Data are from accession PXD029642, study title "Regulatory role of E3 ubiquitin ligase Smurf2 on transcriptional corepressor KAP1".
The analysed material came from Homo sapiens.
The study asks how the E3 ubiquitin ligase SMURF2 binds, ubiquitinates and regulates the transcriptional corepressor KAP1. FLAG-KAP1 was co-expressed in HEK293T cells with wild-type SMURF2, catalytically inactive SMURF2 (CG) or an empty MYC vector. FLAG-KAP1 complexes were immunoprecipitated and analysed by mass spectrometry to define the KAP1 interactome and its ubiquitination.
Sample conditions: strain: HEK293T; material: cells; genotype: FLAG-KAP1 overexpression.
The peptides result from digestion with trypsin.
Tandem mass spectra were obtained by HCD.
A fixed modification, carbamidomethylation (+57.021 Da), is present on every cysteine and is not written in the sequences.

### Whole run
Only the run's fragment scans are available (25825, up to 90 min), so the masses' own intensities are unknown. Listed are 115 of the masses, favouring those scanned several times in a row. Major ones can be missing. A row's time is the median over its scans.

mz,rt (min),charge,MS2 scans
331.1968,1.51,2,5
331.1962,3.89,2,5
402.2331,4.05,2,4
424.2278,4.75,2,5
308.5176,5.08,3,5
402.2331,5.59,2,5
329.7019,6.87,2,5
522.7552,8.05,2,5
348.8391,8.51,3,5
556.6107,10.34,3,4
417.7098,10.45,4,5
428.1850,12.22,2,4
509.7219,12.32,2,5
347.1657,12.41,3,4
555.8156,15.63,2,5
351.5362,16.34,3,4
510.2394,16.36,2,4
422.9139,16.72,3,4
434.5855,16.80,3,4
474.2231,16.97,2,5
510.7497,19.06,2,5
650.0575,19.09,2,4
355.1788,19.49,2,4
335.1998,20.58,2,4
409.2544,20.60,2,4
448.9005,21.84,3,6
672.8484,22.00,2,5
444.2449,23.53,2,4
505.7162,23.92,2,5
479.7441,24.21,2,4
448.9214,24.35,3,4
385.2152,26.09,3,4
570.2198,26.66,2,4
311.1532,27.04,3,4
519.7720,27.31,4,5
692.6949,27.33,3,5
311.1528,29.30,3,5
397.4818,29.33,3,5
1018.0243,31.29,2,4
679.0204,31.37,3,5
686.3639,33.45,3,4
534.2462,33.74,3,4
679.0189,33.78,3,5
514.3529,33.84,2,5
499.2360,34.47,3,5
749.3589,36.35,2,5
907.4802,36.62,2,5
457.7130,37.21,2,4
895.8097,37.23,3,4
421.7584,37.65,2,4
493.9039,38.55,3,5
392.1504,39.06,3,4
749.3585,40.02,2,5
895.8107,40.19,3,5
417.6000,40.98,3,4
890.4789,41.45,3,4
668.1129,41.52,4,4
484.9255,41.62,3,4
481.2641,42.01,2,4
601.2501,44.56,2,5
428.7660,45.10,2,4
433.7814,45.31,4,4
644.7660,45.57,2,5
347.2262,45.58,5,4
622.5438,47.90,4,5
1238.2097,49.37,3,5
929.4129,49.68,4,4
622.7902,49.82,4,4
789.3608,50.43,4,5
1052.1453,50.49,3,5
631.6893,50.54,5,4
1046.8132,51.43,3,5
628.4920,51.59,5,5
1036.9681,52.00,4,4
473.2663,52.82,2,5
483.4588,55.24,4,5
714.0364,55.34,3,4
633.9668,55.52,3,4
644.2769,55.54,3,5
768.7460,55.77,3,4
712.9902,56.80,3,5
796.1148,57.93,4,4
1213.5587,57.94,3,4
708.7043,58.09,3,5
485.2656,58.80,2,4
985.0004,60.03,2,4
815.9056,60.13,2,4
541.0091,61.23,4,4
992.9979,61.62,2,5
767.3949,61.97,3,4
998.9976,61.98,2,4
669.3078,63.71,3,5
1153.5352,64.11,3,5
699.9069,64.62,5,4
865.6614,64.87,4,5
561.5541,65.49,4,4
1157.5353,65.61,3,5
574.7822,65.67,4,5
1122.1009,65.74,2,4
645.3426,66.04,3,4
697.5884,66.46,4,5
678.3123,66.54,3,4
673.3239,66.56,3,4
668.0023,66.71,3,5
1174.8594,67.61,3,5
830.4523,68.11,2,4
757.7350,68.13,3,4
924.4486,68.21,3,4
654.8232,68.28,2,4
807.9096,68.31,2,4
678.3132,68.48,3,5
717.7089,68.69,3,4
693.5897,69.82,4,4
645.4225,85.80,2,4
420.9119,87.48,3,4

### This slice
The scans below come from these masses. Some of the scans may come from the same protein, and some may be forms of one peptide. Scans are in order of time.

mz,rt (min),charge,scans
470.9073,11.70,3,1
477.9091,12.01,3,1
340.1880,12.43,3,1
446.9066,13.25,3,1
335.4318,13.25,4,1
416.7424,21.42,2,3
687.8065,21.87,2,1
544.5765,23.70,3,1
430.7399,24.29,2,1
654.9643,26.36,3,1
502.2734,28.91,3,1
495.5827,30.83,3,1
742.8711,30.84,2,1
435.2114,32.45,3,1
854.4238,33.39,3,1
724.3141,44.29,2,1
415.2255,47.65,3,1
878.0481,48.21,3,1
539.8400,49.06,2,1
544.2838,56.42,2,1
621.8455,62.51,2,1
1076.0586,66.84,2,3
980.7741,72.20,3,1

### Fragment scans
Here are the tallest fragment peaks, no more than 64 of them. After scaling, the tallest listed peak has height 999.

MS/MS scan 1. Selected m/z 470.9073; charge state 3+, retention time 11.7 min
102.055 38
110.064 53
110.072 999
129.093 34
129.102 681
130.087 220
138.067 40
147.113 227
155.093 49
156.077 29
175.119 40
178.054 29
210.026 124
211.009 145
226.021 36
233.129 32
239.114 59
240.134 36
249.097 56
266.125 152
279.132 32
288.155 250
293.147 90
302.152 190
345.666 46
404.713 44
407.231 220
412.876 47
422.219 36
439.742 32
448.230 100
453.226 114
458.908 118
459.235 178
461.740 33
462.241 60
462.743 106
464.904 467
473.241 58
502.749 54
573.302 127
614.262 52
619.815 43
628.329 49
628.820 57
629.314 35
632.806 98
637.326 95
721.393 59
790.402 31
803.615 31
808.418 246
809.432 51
Proposed peptide: HQISHSGEKPYK (prob. 99%)
Labelled peaks:
- y1, 147.113
- y3, 407.231
- y6, 721.393
- y7, 808.418
- y7(2+), 404.713
- y8(2+), 473.241
- y10(2+), 573.302
- y11(2+), 637.326
- b2, 266.125
- b5(2+), 302.152
- b6(2+), 345.666
- b9(2+), 502.749
- b11(2+), 632.806
- y1-H2O, 129.102
- y1-NH3, 130.087
- y2-NH3, 293.147
- y7-H2O, 790.402
- y11-H2O(2+), 628.329
- y11-NH3(2+), 628.820
- b2-NH3, 249.097
- b4-H2O, 448.230
- precursor-H2O(3+), 464.904
- E immonium, 102.055
- H immonium, 110.072

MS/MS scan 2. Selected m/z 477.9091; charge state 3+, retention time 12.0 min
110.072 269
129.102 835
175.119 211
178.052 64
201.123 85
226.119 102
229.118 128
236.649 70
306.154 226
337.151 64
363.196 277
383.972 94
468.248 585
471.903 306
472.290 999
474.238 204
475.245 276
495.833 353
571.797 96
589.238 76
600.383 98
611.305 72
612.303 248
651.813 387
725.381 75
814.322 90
Proposed peptide: KCGENQNKPLSR at M+1 (prob. 99%)
Labelled peaks:
- y1, 175.119
- y4, 472.290
- y4(2+), 236.649
- y5, 600.383
- y10(2+), 571.797
- y11(2+), 651.813
- b5, 589.238
- b7-NH3, 814.322
- precursor-NH3(3+), 471.903

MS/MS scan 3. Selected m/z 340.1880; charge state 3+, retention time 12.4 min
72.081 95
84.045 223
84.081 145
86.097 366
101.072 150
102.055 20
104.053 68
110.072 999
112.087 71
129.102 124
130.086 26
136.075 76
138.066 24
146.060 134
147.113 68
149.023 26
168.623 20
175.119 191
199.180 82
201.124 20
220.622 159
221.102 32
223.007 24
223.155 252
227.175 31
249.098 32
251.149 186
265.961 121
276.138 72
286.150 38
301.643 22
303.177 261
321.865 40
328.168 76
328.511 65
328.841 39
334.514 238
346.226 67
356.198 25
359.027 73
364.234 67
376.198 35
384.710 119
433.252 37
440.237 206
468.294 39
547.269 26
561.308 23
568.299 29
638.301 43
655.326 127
Proposed peptide: HILSQHQR (prob. 99%)
Labelled peaks:
- y1, 175.119
- y2, 303.177
- y3, 440.237
- y3(2+), 220.622
- y4, 568.299
- y5, 655.326
- y5(2+), 328.168
- y6(2+), 384.710
- b2, 251.149
- b3, 364.234
- y2-NH3, 286.150
- y4-NH3(2+), 276.138
- y5-NH3, 638.301
- y6-NH3(2+), 376.198
- b3-H2O, 346.226
- b4-H2O, 433.252
- b5-H2O, 561.308
- a2, 223.155
- precursor-NH3(3+), 334.514
- IL-CO internal, 199.180
- LS internal, 201.124
- IL internal, 227.175
- Q-NH3 immonium, 84.045
- L/I immonium, 86.097
- Q immonium, 101.072
- H immonium, 110.072
- R-NH3 immonium, 112.087

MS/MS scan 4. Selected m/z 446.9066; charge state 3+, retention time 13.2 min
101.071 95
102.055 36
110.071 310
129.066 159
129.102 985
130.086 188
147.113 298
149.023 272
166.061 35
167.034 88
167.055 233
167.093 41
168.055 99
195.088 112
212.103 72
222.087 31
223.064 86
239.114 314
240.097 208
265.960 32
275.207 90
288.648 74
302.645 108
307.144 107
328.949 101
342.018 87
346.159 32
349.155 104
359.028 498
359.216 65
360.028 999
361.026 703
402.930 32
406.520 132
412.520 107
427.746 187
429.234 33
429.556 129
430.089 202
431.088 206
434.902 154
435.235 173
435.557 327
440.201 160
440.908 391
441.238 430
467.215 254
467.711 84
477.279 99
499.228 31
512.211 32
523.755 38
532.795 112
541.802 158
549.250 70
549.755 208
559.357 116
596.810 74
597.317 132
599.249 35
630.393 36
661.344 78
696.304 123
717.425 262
Proposed peptide: QQEVHSAGNIKK (prob. 90%)
Labelled peaks:
- y1, 147.113
- y2, 275.207
- y5, 559.357
- y6, 630.393
- y7, 717.425
- y7(2+), 359.216
- y8(2+), 427.746
- y9(2+), 477.279
- y10(2+), 541.802
- b11(2+), 596.810
- y1-H2O, 129.102
- y1-NH3, 130.086
- y10-H2O(2+), 532.795
- y11-NH3(2+), 597.317
- b2-H2O, 239.114
- b2-NH3, 240.097
- b5-H2O(2+), 302.645
- b6-H2O(2+), 346.159
- b9-H2O(2+), 467.215
- b10-H2O(2+), 523.755
- a1, 101.071
- precursor-H2O(3+), 440.908
- precursor-NH3(3+), 441.238
- E immonium, 102.055
- H immonium, 110.071

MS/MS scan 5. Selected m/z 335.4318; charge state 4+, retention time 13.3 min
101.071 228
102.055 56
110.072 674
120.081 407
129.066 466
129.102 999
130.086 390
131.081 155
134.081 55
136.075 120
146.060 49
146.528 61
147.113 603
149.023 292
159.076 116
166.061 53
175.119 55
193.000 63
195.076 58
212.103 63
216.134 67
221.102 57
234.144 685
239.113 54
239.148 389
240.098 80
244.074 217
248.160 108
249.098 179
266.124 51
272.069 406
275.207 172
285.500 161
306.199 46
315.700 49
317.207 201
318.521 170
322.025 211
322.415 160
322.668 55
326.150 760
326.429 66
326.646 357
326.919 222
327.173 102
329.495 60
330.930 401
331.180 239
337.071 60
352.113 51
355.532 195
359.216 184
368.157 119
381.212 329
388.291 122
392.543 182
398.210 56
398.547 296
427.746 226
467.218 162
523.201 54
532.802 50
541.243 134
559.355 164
Same neutral mass as scan 4, in a different charge state and at about the same time. Shared peaks include that scan's y1, y2, y5, y7(2+) and y8(2+).
Proposed peptide: QQEVHSAGNIKK (prob. 90%)
Labelled peaks:
- y1, 147.113
- y2, 275.207
- y3, 388.291
- y5, 559.355
- y6(2+), 315.700
- y7(2+), 359.216
- y8(2+), 427.746
- y8(3+), 285.500
- y9(3+), 318.521
- b11(3+), 398.210
- y1-H2O, 129.102
- y1-NH3, 130.086
- b2-H2O, 239.113
- b2-NH3, 240.098
- b3-H2O, 368.157
- a1, 101.071
- precursor-H2O(4+), 330.930
- precursor-NH3(4+), 331.180
- E immonium, 102.055
- H immonium, 110.072

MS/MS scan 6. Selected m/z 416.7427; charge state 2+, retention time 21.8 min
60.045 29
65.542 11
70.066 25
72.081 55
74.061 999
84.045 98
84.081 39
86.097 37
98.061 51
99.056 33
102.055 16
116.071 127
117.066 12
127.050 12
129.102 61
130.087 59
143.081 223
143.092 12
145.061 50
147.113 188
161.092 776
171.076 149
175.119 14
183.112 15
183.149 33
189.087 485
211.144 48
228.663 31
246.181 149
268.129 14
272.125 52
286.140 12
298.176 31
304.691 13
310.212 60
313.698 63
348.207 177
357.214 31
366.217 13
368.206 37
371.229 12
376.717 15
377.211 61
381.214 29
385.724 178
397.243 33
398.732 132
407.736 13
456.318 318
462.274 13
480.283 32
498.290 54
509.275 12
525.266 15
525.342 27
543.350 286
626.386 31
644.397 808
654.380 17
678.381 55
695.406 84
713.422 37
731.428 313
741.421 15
Proposed peptide: TSTSPIVK (prob. 99%)
Labelled peaks:
- y1, 147.113
- y2, 246.181
- y4, 456.318
- y4(2+), 228.663
- y5, 543.350
- y6, 644.397
- y7, 731.428
- y7(2+), 366.217
- b2, 189.087
- y1-H2O, 129.102
- y1-NH3, 130.087
- y5-H2O, 525.342
- y6-H2O, 626.386
- y6-H2O(2+), 313.698
- y7-H2O, 713.422
- y7-H2O(2+), 357.214
- b2-H2O, 171.076
- b3-H2O, 272.125
- a1, 74.061
- a2, 161.092
- precursor-H2O(2+), 407.736
- PI-CO internal, 183.149
- PI internal, 211.144
- TSP-H2O internal, 268.129
- TSP internal, 286.140
- SPI internal, 298.176
- PIV internal, 310.212
- SPIV internal, 397.243
- S immonium, 60.045
- P immonium, 70.066
- V immonium, 72.081
- K-NH3 immonium, 84.081
- L/I immonium, 86.097

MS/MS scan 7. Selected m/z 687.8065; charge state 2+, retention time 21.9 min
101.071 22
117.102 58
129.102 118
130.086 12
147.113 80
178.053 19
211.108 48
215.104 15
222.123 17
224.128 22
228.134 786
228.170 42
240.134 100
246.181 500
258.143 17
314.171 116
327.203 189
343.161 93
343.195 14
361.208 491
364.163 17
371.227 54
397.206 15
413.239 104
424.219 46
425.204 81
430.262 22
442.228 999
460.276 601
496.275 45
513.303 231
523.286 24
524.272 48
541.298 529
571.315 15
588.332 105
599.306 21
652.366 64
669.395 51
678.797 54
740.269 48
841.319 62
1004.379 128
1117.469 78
Proposed peptide: EKIYTCSECGK (prob. 75%) / EKLYTCSECGK (prob. 15%)
Labelled peaks for the leading candidate:
- y1, 147.113
- y3, 364.163
- y6, 740.269
- y7, 841.319
- y8, 1004.379
- y9, 1117.469
- b2, 258.143
- b3, 371.227
- y1-H2O, 129.102
- y1-NH3, 130.086
- b2-H2O, 240.134
- precursor-H2O(2+), 678.797

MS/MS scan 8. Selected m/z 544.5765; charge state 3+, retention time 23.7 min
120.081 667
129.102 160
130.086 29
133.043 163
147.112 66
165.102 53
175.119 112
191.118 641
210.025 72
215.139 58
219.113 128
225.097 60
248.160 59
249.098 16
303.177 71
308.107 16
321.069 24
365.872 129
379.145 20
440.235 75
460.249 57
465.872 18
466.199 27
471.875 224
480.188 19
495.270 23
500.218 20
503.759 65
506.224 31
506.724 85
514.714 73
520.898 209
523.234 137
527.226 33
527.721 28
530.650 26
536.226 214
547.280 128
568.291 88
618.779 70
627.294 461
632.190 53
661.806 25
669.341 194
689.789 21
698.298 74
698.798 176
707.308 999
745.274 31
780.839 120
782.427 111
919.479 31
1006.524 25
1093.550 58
Proposed peptide: AFCCSSHLTQHQR (prob. 99%)
Labelled peaks:
- y1, 175.119
- y2, 303.177
- y3, 440.235
- y4, 568.291
- y5, 669.341
- y6, 782.427
- y7, 919.479
- y7(2+), 460.249
- y8, 1006.524
- y8(2+), 503.759
- y9, 1093.550
- y9(2+), 547.280
- y10(2+), 627.294
- y11(2+), 707.308
- y11(3+), 471.875
- y12(2+), 780.839
- y12(3+), 520.898
- b2, 219.113
- b3, 379.145
- y10-NH3(2+), 618.779
- y11-H2O(2+), 698.298
- y11-NH3(2+), 698.798
- a2, 191.118
- LT internal, 215.139
- SH internal, 225.097
- FC internal, 308.107
- CC internal, 321.069
- F immonium, 120.081
- C(cam) immonium, 133.043

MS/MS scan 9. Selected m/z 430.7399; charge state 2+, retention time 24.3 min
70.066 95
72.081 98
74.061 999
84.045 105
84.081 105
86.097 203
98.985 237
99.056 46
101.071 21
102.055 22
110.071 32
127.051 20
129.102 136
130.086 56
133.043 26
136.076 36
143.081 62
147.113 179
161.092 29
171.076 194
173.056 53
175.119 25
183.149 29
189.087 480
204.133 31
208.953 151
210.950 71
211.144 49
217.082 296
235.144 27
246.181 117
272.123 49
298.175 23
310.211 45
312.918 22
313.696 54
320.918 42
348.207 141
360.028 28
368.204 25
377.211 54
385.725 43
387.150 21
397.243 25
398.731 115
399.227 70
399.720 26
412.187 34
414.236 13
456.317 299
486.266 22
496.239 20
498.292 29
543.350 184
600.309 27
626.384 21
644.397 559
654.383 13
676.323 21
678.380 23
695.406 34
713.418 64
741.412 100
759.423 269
Against scan 6, this peptide measures about 27.99 Da heavier. Recurring here: scan 6's y1, y2, y4, y5 and y6. Moved by the same mass: scan 6's b2 to 217.082, y7 to 759.423.
Proposed peptide: TS(fo)TSPIVK (prob. 85%) / none of these (prob. 15%)
Labelled peaks:
- y1, 147.113
- y2, 246.181
- y4, 456.317
- y5, 543.350
- y6, 644.397
- y7, 759.423
- b2, 217.082
- y1-H2O, 129.102
- y1-NH3, 130.086
- y6-H2O, 626.384
- y6-H2O(2+), 313.696
- y7-H2O, 741.412
- b4-H2O, 387.150
- a1, 74.061
- a2, 189.087
- PI-CO internal, 183.149
- PI internal, 211.144
- SPI internal, 298.175
- PIV internal, 310.211
- SPIV internal, 397.243
- P immonium, 70.066
- V immonium, 72.081
- K-NH3 immonium, 84.081
- L/I immonium, 86.097

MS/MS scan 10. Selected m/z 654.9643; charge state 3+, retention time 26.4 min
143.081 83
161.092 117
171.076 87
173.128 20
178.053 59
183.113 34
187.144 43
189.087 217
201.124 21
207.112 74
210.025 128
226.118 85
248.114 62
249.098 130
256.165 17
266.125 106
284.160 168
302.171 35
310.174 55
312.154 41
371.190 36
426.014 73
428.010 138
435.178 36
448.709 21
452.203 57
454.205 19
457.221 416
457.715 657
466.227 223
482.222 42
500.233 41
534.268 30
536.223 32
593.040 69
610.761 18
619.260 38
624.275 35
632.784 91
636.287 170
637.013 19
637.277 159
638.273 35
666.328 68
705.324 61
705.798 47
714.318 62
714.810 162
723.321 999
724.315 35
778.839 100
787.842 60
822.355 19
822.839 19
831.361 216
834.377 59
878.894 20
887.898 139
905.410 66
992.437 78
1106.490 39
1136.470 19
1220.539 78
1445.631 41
Proposed peptide: STLSEPQNNSAEGNSHKY (prob. 99%)
Labelled peaks:
- y2, 310.174
- y4, 534.268
- y6, 705.324
- y7, 834.377
- y8, 905.410
- y9, 992.437
- y10, 1106.490
- y11, 1220.539
- y11(2+), 610.761
- y13, 1445.631
- y13(2+), 723.321
- y14(2+), 787.842
- y15(2+), 831.361
- y16(2+), 887.898
- b2, 189.087
- b3, 302.171
- y13-H2O(2+), 714.318
- y13-NH3(2+), 714.810
- y14-H2O(2+), 778.839
- y15-H2O(2+), 822.355
- y15-NH3(2+), 822.839
- y16-H2O(2+), 878.894
- b2-H2O, 171.076
- b3-H2O, 284.160
- b4-H2O, 371.190
- b5-H2O, 500.233
- a2, 161.092
- LS-CO internal, 173.128
- LS-H2O internal, 183.113
- LS internal, 201.124
- PQ internal, 226.118
- PQNN internal, 454.205

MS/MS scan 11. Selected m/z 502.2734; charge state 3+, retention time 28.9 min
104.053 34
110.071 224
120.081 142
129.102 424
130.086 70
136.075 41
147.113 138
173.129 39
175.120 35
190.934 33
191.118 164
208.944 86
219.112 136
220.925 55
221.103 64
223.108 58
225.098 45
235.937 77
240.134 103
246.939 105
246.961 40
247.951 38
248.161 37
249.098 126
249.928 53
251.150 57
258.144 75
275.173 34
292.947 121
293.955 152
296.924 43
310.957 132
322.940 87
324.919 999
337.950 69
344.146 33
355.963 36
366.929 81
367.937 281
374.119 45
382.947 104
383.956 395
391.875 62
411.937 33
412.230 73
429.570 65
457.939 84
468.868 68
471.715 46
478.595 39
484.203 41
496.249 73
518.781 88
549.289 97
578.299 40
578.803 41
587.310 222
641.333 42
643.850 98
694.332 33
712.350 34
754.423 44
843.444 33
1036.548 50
Proposed peptide: AFIHSSSLIHHQK (prob. 99%)
Labelled peaks:
- y1, 147.113
- y2, 275.173
- y3, 412.230
- y4, 549.289
- y9, 1036.548
- y9(2+), 518.781
- y10(2+), 587.310
- y10(3+), 391.875
- y11(2+), 643.850
- y11(3+), 429.570
- y12(3+), 478.595
- b2, 219.112
- b8, 843.444
- y1-H2O, 129.102
- y1-NH3, 130.086
- y2-NH3, 258.144
- y10-H2O(2+), 578.299
- y10-NH3(2+), 578.803
- b7-H2O, 712.350
- a2, 191.118
- H immonium, 110.071
- F immonium, 120.081

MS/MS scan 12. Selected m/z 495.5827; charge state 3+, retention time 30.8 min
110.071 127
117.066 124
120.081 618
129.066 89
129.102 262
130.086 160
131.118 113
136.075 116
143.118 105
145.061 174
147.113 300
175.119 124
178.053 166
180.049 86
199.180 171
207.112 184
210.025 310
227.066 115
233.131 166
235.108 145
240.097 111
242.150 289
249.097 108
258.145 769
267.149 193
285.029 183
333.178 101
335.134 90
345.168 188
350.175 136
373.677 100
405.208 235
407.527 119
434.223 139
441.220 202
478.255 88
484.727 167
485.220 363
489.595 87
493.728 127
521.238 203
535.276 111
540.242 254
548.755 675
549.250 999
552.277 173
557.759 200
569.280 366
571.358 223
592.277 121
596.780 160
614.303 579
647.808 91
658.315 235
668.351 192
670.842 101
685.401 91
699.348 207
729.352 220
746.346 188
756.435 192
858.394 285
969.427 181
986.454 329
Proposed peptide: SGLLQQEASHTGEK (prob. 99%)
Labelled peaks:
- y1, 147.113
- y3, 333.178
- y4, 434.223
- y6, 658.315
- y7, 729.352
- y8, 858.394
- y9, 986.454
- y9(2+), 493.728
- y10(2+), 557.759
- y11(2+), 614.303
- y12(2+), 670.842
- y13(2+), 699.348
- b2, 145.061
- b3, 258.145
- y1-H2O, 129.102
- y1-NH3, 130.086
- y9-NH3, 969.427
- y9-H2O(2+), 484.727
- y9-NH3(2+), 485.220
- y10-H2O(2+), 548.755
- y10-NH3(2+), 549.250
- b12-NH3(2+), 596.780
- a2, 117.066
- LQ internal, 242.150
- H immonium, 110.071

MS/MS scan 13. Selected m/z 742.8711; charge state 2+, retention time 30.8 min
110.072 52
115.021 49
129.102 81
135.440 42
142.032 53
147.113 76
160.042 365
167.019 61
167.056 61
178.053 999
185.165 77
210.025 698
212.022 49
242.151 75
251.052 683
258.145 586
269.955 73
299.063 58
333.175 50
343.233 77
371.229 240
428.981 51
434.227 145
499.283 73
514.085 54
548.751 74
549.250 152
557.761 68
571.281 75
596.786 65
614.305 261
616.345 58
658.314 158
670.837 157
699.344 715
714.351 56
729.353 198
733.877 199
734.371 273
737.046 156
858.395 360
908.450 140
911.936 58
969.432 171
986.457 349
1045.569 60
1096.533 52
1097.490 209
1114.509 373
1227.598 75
Same neutral mass as scan 12, in a different charge state and at about the same time. Shared peaks include that scan's y6, y7, y8, y9, y10(2+), y11(2+), y12(2+) and y13(2+).
Proposed peptide: SGLLQQEASHTGEK (prob. 99%)
Labelled peaks:
- y1, 147.113
- y3, 333.175
- y4, 434.227
- y5, 571.281
- y6, 658.314
- y7, 729.353
- y8, 858.395
- y9, 986.457
- y10, 1114.509
- y10(2+), 557.761
- y11, 1227.598
- y11(2+), 614.305
- y12(2+), 670.837
- y13(2+), 699.344
- b3, 258.145
- b4, 371.229
- b5, 499.283
- y1-H2O, 129.102
- y9-NH3, 969.432
- y10-NH3, 1097.490
- y10-H2O(2+), 548.751
- y10-NH3(2+), 549.250
- b12-NH3(2+), 596.786
- a4, 343.233
- precursor-H2O(2+), 733.877
- precursor-NH3(2+), 734.371
- LQ internal, 242.151
- H immonium, 110.072

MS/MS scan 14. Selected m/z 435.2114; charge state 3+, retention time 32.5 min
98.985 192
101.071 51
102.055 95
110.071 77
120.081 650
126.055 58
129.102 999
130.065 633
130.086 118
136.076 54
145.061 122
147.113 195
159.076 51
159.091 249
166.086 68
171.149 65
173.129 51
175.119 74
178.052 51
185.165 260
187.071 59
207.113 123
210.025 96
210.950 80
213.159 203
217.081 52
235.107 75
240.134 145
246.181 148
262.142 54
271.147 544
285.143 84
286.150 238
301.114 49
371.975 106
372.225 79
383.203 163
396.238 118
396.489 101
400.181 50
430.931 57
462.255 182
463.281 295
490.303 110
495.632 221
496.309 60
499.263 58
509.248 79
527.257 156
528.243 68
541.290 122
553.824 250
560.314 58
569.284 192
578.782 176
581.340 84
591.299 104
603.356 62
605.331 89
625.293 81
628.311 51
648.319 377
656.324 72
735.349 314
Proposed peptide: REPWSGESEVK (prob. 90%)
Labelled peaks:
- y1, 147.113
- y2, 246.181
- y4, 462.255
- y5, 591.299
- y6, 648.319
- y7, 735.349
- b2, 286.150
- b3, 383.203
- b4, 569.284
- b4(2+), 285.143
- y1-H2O, 129.102
- y1-NH3, 130.086
- a4, 541.290
- E immonium, 102.055
- W immonium, 159.091

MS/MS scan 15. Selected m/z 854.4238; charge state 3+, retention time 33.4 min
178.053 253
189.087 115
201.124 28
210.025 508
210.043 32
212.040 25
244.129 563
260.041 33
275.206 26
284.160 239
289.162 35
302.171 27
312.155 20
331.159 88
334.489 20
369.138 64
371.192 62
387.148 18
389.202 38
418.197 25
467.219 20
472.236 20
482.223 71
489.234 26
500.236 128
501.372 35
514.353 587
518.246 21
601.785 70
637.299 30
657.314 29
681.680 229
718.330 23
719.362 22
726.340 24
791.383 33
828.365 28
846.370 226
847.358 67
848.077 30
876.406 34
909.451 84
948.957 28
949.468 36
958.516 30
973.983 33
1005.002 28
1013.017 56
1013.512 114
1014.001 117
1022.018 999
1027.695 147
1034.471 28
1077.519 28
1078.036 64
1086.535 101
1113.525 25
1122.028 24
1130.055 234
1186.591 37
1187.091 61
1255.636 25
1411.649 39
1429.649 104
Proposed peptide: STLSEPQNNSAEGNSHKYDILKK at M+1 (prob. 90%)
Labelled peaks:
- y2, 275.206
- y4, 501.372
- y16(2+), 909.451
- y18(2+), 1022.018
- y19(2+), 1086.535
- y20(2+), 1130.055
- y21(2+), 1186.591
- b2, 189.087
- b3, 302.171
- b4, 389.202
- b5, 518.246
- y18-H2O(2+), 1013.017
- y18-NH3(2+), 1013.512
- y19-H2O(2+), 1077.519
- y19-NH3(2+), 1078.036
- b3-H2O, 284.160
- b4-H2O, 371.192
- b5-H2O, 500.236
- precursor-H2O(3+), 848.077
- y21(2+) isotope, 1187.091

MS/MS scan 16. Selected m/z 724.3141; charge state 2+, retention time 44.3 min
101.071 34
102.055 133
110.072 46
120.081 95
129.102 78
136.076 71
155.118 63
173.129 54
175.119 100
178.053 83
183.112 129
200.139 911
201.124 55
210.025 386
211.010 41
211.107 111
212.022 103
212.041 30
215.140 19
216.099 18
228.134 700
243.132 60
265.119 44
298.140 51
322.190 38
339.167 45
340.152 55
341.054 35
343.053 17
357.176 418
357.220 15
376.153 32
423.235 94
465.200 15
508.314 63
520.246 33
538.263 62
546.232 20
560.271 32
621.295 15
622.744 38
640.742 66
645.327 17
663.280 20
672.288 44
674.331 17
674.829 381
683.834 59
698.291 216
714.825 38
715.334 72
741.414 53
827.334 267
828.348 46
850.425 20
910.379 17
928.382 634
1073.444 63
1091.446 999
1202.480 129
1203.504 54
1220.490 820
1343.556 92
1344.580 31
Proposed peptide: NLEYTECDTFR (prob. 99%)
Labelled peaks:
- y1, 175.119
- y2, 322.190
- y3, 423.235
- y4, 538.263
- y5, 698.291
- y6, 827.334
- y7, 928.382
- y8, 1091.446
- y8(2+), 546.232
- y9, 1220.490
- b2, 228.134
- b3, 357.176
- b4, 520.246
- b5, 621.295
- y7-H2O, 910.379
- y8-H2O, 1073.444
- y9-H2O, 1202.480
- b2-NH3, 211.107
- b3-H2O, 339.167
- b3-NH3, 340.152
- a2, 200.139
- LE-CO internal, 215.140
- LE internal, 243.132
- YT internal, 265.119
- E immonium, 102.055
- F immonium, 120.081
- Y immonium, 136.076

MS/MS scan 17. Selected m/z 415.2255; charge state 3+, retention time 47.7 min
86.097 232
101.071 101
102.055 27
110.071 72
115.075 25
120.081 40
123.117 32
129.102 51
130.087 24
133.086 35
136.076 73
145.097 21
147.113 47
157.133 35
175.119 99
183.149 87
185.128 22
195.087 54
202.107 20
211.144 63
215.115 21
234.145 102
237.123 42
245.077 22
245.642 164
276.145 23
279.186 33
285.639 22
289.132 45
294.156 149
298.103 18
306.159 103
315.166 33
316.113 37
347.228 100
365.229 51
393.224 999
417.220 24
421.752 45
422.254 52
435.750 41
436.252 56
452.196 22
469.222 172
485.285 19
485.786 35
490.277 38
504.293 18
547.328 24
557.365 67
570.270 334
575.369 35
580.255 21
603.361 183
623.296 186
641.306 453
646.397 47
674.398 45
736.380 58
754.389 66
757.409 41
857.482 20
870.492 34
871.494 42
Proposed peptide: HGVVPLATYMR (prob. 99%)
Labelled peaks:
- y1, 175.119
- y2, 306.159
- y3, 469.222
- y4, 570.270
- y4(2+), 285.639
- y5, 641.306
- y6, 754.389
- b2, 195.087
- b3, 294.156
- b4, 393.224
- b5, 490.277
- b5(2+), 245.642
- b6, 603.361
- b7, 674.398
- y2-NH3, 289.132
- y3-NH3, 452.196
- y5-H2O, 623.296
- y6-H2O, 736.380
- y7-H2O(2+), 417.220
- b3-H2O, 276.145
- a4, 365.229
- a6, 575.369
- LA-CO internal, 157.133
- PL-CO internal, 183.149
- LA internal, 185.128
- PL internal, 211.144
- L/I immonium, 86.097
- H immonium, 110.071
- Y immonium, 136.076
Likely also present: KKELEEIVQPIISK (4+, m/z 414.25): y1 147.113, y2 234.145, y3 347.228, y5 557.365, b6 757.409, b7 870.492

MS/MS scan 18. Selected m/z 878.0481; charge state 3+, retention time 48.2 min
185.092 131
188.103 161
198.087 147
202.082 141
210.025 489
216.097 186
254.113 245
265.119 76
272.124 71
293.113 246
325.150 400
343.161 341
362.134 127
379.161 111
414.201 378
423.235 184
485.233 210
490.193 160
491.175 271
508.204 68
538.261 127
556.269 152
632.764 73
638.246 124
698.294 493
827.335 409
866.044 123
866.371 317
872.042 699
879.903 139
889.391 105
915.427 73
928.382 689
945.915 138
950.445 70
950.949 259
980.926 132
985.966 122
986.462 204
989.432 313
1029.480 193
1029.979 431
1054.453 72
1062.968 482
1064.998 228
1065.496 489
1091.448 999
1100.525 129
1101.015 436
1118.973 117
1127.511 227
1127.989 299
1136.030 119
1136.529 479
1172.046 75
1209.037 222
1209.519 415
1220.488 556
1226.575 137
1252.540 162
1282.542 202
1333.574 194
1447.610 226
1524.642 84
Against scan 16, this peptide measures about 1184.51 Da heavier. Shared peaks include scan 16's y3, y4, y5, y6, y7, y8 and y9.
Proposed peptide: QSYEFSNSNKNLEYTECDTFR (prob. 99%)
Labelled peaks:
- y3, 423.235
- y4, 538.261
- y5, 698.294
- y6, 827.335
- y7, 928.382
- y8, 1091.448
- y9, 1220.488
- y10, 1333.574
- y11, 1447.610
- y15(2+), 945.915
- y16(2+), 989.432
- y17(2+), 1062.968
- y20(2+), 1252.540
- b2, 216.097
- b3, 379.161
- b4, 508.204
- y16-NH3(2+), 980.926
- y17-NH3(2+), 1054.453
- y18-NH3(2+), 1118.973
- b2-H2O, 198.087
- b3-NH3, 362.134
- b4-H2O, 490.193
- b4-NH3, 491.175
- b5-NH3, 638.246
- b11-NH3, 1282.542
- a2, 188.103
- precursor-H2O(3+), 872.042
- SN internal, 202.082
- YT internal, 265.119
- YE internal, 293.113

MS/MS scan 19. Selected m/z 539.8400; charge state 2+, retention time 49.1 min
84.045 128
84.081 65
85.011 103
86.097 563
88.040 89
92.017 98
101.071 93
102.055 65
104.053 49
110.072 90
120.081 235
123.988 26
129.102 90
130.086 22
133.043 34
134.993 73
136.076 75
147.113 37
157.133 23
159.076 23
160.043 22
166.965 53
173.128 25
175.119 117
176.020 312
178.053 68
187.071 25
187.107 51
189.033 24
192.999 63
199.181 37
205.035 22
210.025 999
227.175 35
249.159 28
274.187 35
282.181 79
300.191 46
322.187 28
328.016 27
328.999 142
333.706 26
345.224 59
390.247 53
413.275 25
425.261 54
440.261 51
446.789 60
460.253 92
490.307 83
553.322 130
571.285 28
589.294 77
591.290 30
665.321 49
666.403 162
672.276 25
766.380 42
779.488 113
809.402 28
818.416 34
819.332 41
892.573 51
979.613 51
Proposed peptide: VSLLIQHLR (prob. 99%)
Labelled peaks:
- y1, 175.119
- y3, 425.261
- y4, 553.322
- y5, 666.403
- y5(2+), 333.706
- y6, 779.488
- y6(2+), 390.247
- y7, 892.573
- y7(2+), 446.789
- y8(2+), 490.307
- b2, 187.107
- b3, 300.191
- b4, 413.275
- b3-H2O, 282.181
- Q-NH3 immonium, 84.045
- L/I immonium, 86.097
- Q immonium, 101.071
- H immonium, 110.072

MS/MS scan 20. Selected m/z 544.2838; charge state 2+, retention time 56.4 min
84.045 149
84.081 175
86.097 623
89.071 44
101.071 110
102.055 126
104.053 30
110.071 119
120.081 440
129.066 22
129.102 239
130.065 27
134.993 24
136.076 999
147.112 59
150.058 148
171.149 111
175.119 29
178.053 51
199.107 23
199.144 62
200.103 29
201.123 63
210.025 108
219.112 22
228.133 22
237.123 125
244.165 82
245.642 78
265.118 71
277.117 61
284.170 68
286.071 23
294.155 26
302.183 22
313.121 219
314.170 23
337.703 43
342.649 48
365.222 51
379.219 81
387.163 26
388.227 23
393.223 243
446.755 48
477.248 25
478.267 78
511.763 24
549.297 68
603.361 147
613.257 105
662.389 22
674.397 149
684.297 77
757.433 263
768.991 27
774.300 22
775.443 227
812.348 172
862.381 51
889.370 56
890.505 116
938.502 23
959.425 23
Relative to scan 17, this peptide measures about 156.10 Da lighter. The peaks in common include that scan's b3, b4, b5(2+), b6 and b7. Shifted by that mass: that scan's y2 to 150.058 (y1 here), y3 to 313.121 (y2 here).
Proposed peptide: HGVVPLATYM (prob. 99%)
Labelled peaks:
- y1, 150.058
- y2, 313.121
- b3, 294.155
- b4, 393.223
- b5(2+), 245.642
- b6, 603.361
- b6(2+), 302.183
- b7, 674.397
- b7(2+), 337.703
- b8, 775.443
- b8(2+), 388.227
- b9, 938.502
- b8-H2O, 757.433
- b8-H2O(2+), 379.219
- VV-CO internal, 171.149
- VV internal, 199.144
- TY-CO internal, 237.123
- TY internal, 265.118
- L/I immonium, 86.097
- M immonium, 104.053
- H immonium, 110.071
- Y immonium, 136.076

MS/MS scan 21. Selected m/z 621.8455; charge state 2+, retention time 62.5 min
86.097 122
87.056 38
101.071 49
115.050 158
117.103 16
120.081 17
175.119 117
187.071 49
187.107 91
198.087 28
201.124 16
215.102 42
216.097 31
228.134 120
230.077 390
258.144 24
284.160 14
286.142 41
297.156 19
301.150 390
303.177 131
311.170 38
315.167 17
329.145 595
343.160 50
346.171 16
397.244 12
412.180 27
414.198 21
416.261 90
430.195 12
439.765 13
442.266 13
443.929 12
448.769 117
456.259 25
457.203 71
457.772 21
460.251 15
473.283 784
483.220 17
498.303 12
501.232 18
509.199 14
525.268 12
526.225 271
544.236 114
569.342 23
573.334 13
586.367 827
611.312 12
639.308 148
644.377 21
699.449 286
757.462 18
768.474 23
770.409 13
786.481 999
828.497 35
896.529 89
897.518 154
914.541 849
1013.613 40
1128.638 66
Proposed peptide: NAVGDSLGILQR (prob. 70%) / none of these (prob. 30%)
Labelled peaks:
- y1, 175.119
- y2, 303.177
- y3, 416.261
- y5, 586.367
- y6, 699.449
- y7, 786.481
- y11, 1128.638
- b5, 457.203
- b6, 544.236
- y5-NH3, 569.342
- y7-H2O, 768.474
- b6-H2O, 526.225
- b7-H2O, 639.308
- a1, 87.056
- AVG internal, 228.134
- SLG internal, 258.144
- AVGD internal, 343.160
- L/I immonium, 86.097
- Q immonium, 101.071
Likely also present: LSTIALALGVER (2+, m/z 621.87): b2 201.124, y4 460.251, y5 573.334, y6 644.377, y8 828.497

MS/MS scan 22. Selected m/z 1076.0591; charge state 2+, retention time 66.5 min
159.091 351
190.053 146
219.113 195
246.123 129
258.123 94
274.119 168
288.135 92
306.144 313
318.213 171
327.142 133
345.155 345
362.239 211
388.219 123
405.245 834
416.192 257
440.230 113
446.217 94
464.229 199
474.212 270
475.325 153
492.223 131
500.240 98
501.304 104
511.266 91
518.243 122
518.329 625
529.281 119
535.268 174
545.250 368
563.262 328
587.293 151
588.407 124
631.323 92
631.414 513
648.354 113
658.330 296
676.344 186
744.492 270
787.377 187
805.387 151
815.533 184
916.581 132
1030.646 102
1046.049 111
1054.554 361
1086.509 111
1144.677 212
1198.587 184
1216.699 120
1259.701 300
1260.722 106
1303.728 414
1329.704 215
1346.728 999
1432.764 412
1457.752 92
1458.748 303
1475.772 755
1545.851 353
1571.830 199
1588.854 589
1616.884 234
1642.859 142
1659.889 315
Proposed peptide: not identified

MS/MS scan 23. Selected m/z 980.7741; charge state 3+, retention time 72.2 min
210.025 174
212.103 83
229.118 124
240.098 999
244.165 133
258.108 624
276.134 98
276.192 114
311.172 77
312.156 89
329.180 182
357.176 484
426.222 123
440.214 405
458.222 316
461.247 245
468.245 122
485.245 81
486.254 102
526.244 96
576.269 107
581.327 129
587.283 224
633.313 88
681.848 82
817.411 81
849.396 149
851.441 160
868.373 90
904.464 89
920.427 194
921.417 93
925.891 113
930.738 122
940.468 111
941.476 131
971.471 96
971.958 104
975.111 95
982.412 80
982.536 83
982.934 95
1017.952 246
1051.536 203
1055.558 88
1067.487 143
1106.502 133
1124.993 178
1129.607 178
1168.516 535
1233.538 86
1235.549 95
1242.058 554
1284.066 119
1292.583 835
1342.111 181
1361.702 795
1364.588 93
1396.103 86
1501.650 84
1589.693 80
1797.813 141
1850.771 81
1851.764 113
Proposed peptide: (ac)-SQVTFSDVAIDFSHEEWACLDSAQR (prob. 99%)
Labelled peaks:
- y4, 461.247
- y5, 576.269
- y7, 849.396
- y8, 920.427
- y9, 1106.502
- y10, 1235.549
- y11, 1364.588
- y12, 1501.650
- y14(2+), 868.373
- y15, 1850.771
- y15(2+), 925.891
- y17(2+), 1017.952
- y18(2+), 1067.487
- y19(2+), 1124.993
- y20(2+), 1168.516
- y21(2+), 1242.058
- y22(2+), 1292.583
- y23(2+), 1342.111
- b2, 258.108
- b3, 357.176
- b4, 458.222
- b22(2+), 1284.066
- y21-NH3(2+), 1233.538
- b2-H2O, 240.098
- b4-H2O, 440.214
- b5-H2O, 587.283
- a3, 329.180
- precursor-NH3(3+), 975.111
- ID internal, 229.118
- y15 isotope, 1851.764

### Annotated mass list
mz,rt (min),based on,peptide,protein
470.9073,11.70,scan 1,HQISHSGEKPYK,ZNF302
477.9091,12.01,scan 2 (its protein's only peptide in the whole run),KCGENQNKPLSR at M+1,ZNF484 (rests on one peptide)
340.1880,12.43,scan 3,HILSQHQR,ZNF814 (or a close relative)
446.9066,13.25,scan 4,QQEVHSAGNIKK,ZNF23
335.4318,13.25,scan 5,QQEVHSAGNIKK,ZNF23
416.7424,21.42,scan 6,TSTSPIVK,-
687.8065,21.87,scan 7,EKIYTCSECGK (I or L uncertain),ZNF302 (or a close relative)
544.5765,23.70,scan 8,AFCCSSHLTQHQR,ZNF302
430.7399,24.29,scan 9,TS(fo)TSPIVK,-
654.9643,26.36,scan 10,STLSEPQNNSAEGNSHKY,ZNF302
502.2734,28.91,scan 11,AFIHSSSLIHHQK,ZNF302
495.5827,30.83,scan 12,SGLLQQEASHTGEK,ZNF814 (or a close relative)
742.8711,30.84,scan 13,SGLLQQEASHTGEK,ZNF814 (or a close relative)
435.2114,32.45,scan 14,REPWSGESEVK,ZNF480
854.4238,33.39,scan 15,STLSEPQNNSAEGNSHKYDILKK at M+1,ZNF302
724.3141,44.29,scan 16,NLEYTECDTFR,ZNF302
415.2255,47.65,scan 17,HGVVPLATYMR,RPL21
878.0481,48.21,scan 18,QSYEFSNSNKNLEYTECDTFR,ZNF302
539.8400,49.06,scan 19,VSLLIQHLR,ZNF302
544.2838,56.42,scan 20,HGVVPLATYM,RPL21
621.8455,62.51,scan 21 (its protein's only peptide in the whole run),NAVGDSLGILQR (uncertain),"SLC17A8, if the peptide is right (rests on one peptide)"
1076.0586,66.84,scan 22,unknown,-
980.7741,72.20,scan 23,(ac)-SQVTFSDVAIDFSHEEWACLDSAQR,ZNF302

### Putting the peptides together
- Scans 1, 7, 8, 10, 11, 15, 16, 18, 19 and 23: 10 peptides of Zinc finger protein 302 (ZNF302, Q9NR11). These scans cover residues 2-26, 184-204, 211-233, 277-287, 326-337, 376-384, 400-412 and 428-440 of its 478 residues. 1 of the peptides could also come from a close relative.
- Scans 3, 12 and 13: 2 peptides of Zinc finger protein 814 (ZNF814, B7Z6K7). These scans cover residues 183-196 and 227-234 of its 855 residues. Each could also come from a close relative.
- Scans 17 and 20: 2 peptides of Large ribosomal subunit protein eL21 (RPL21, P46778). These scans cover residues 22-32 of its 160 residues.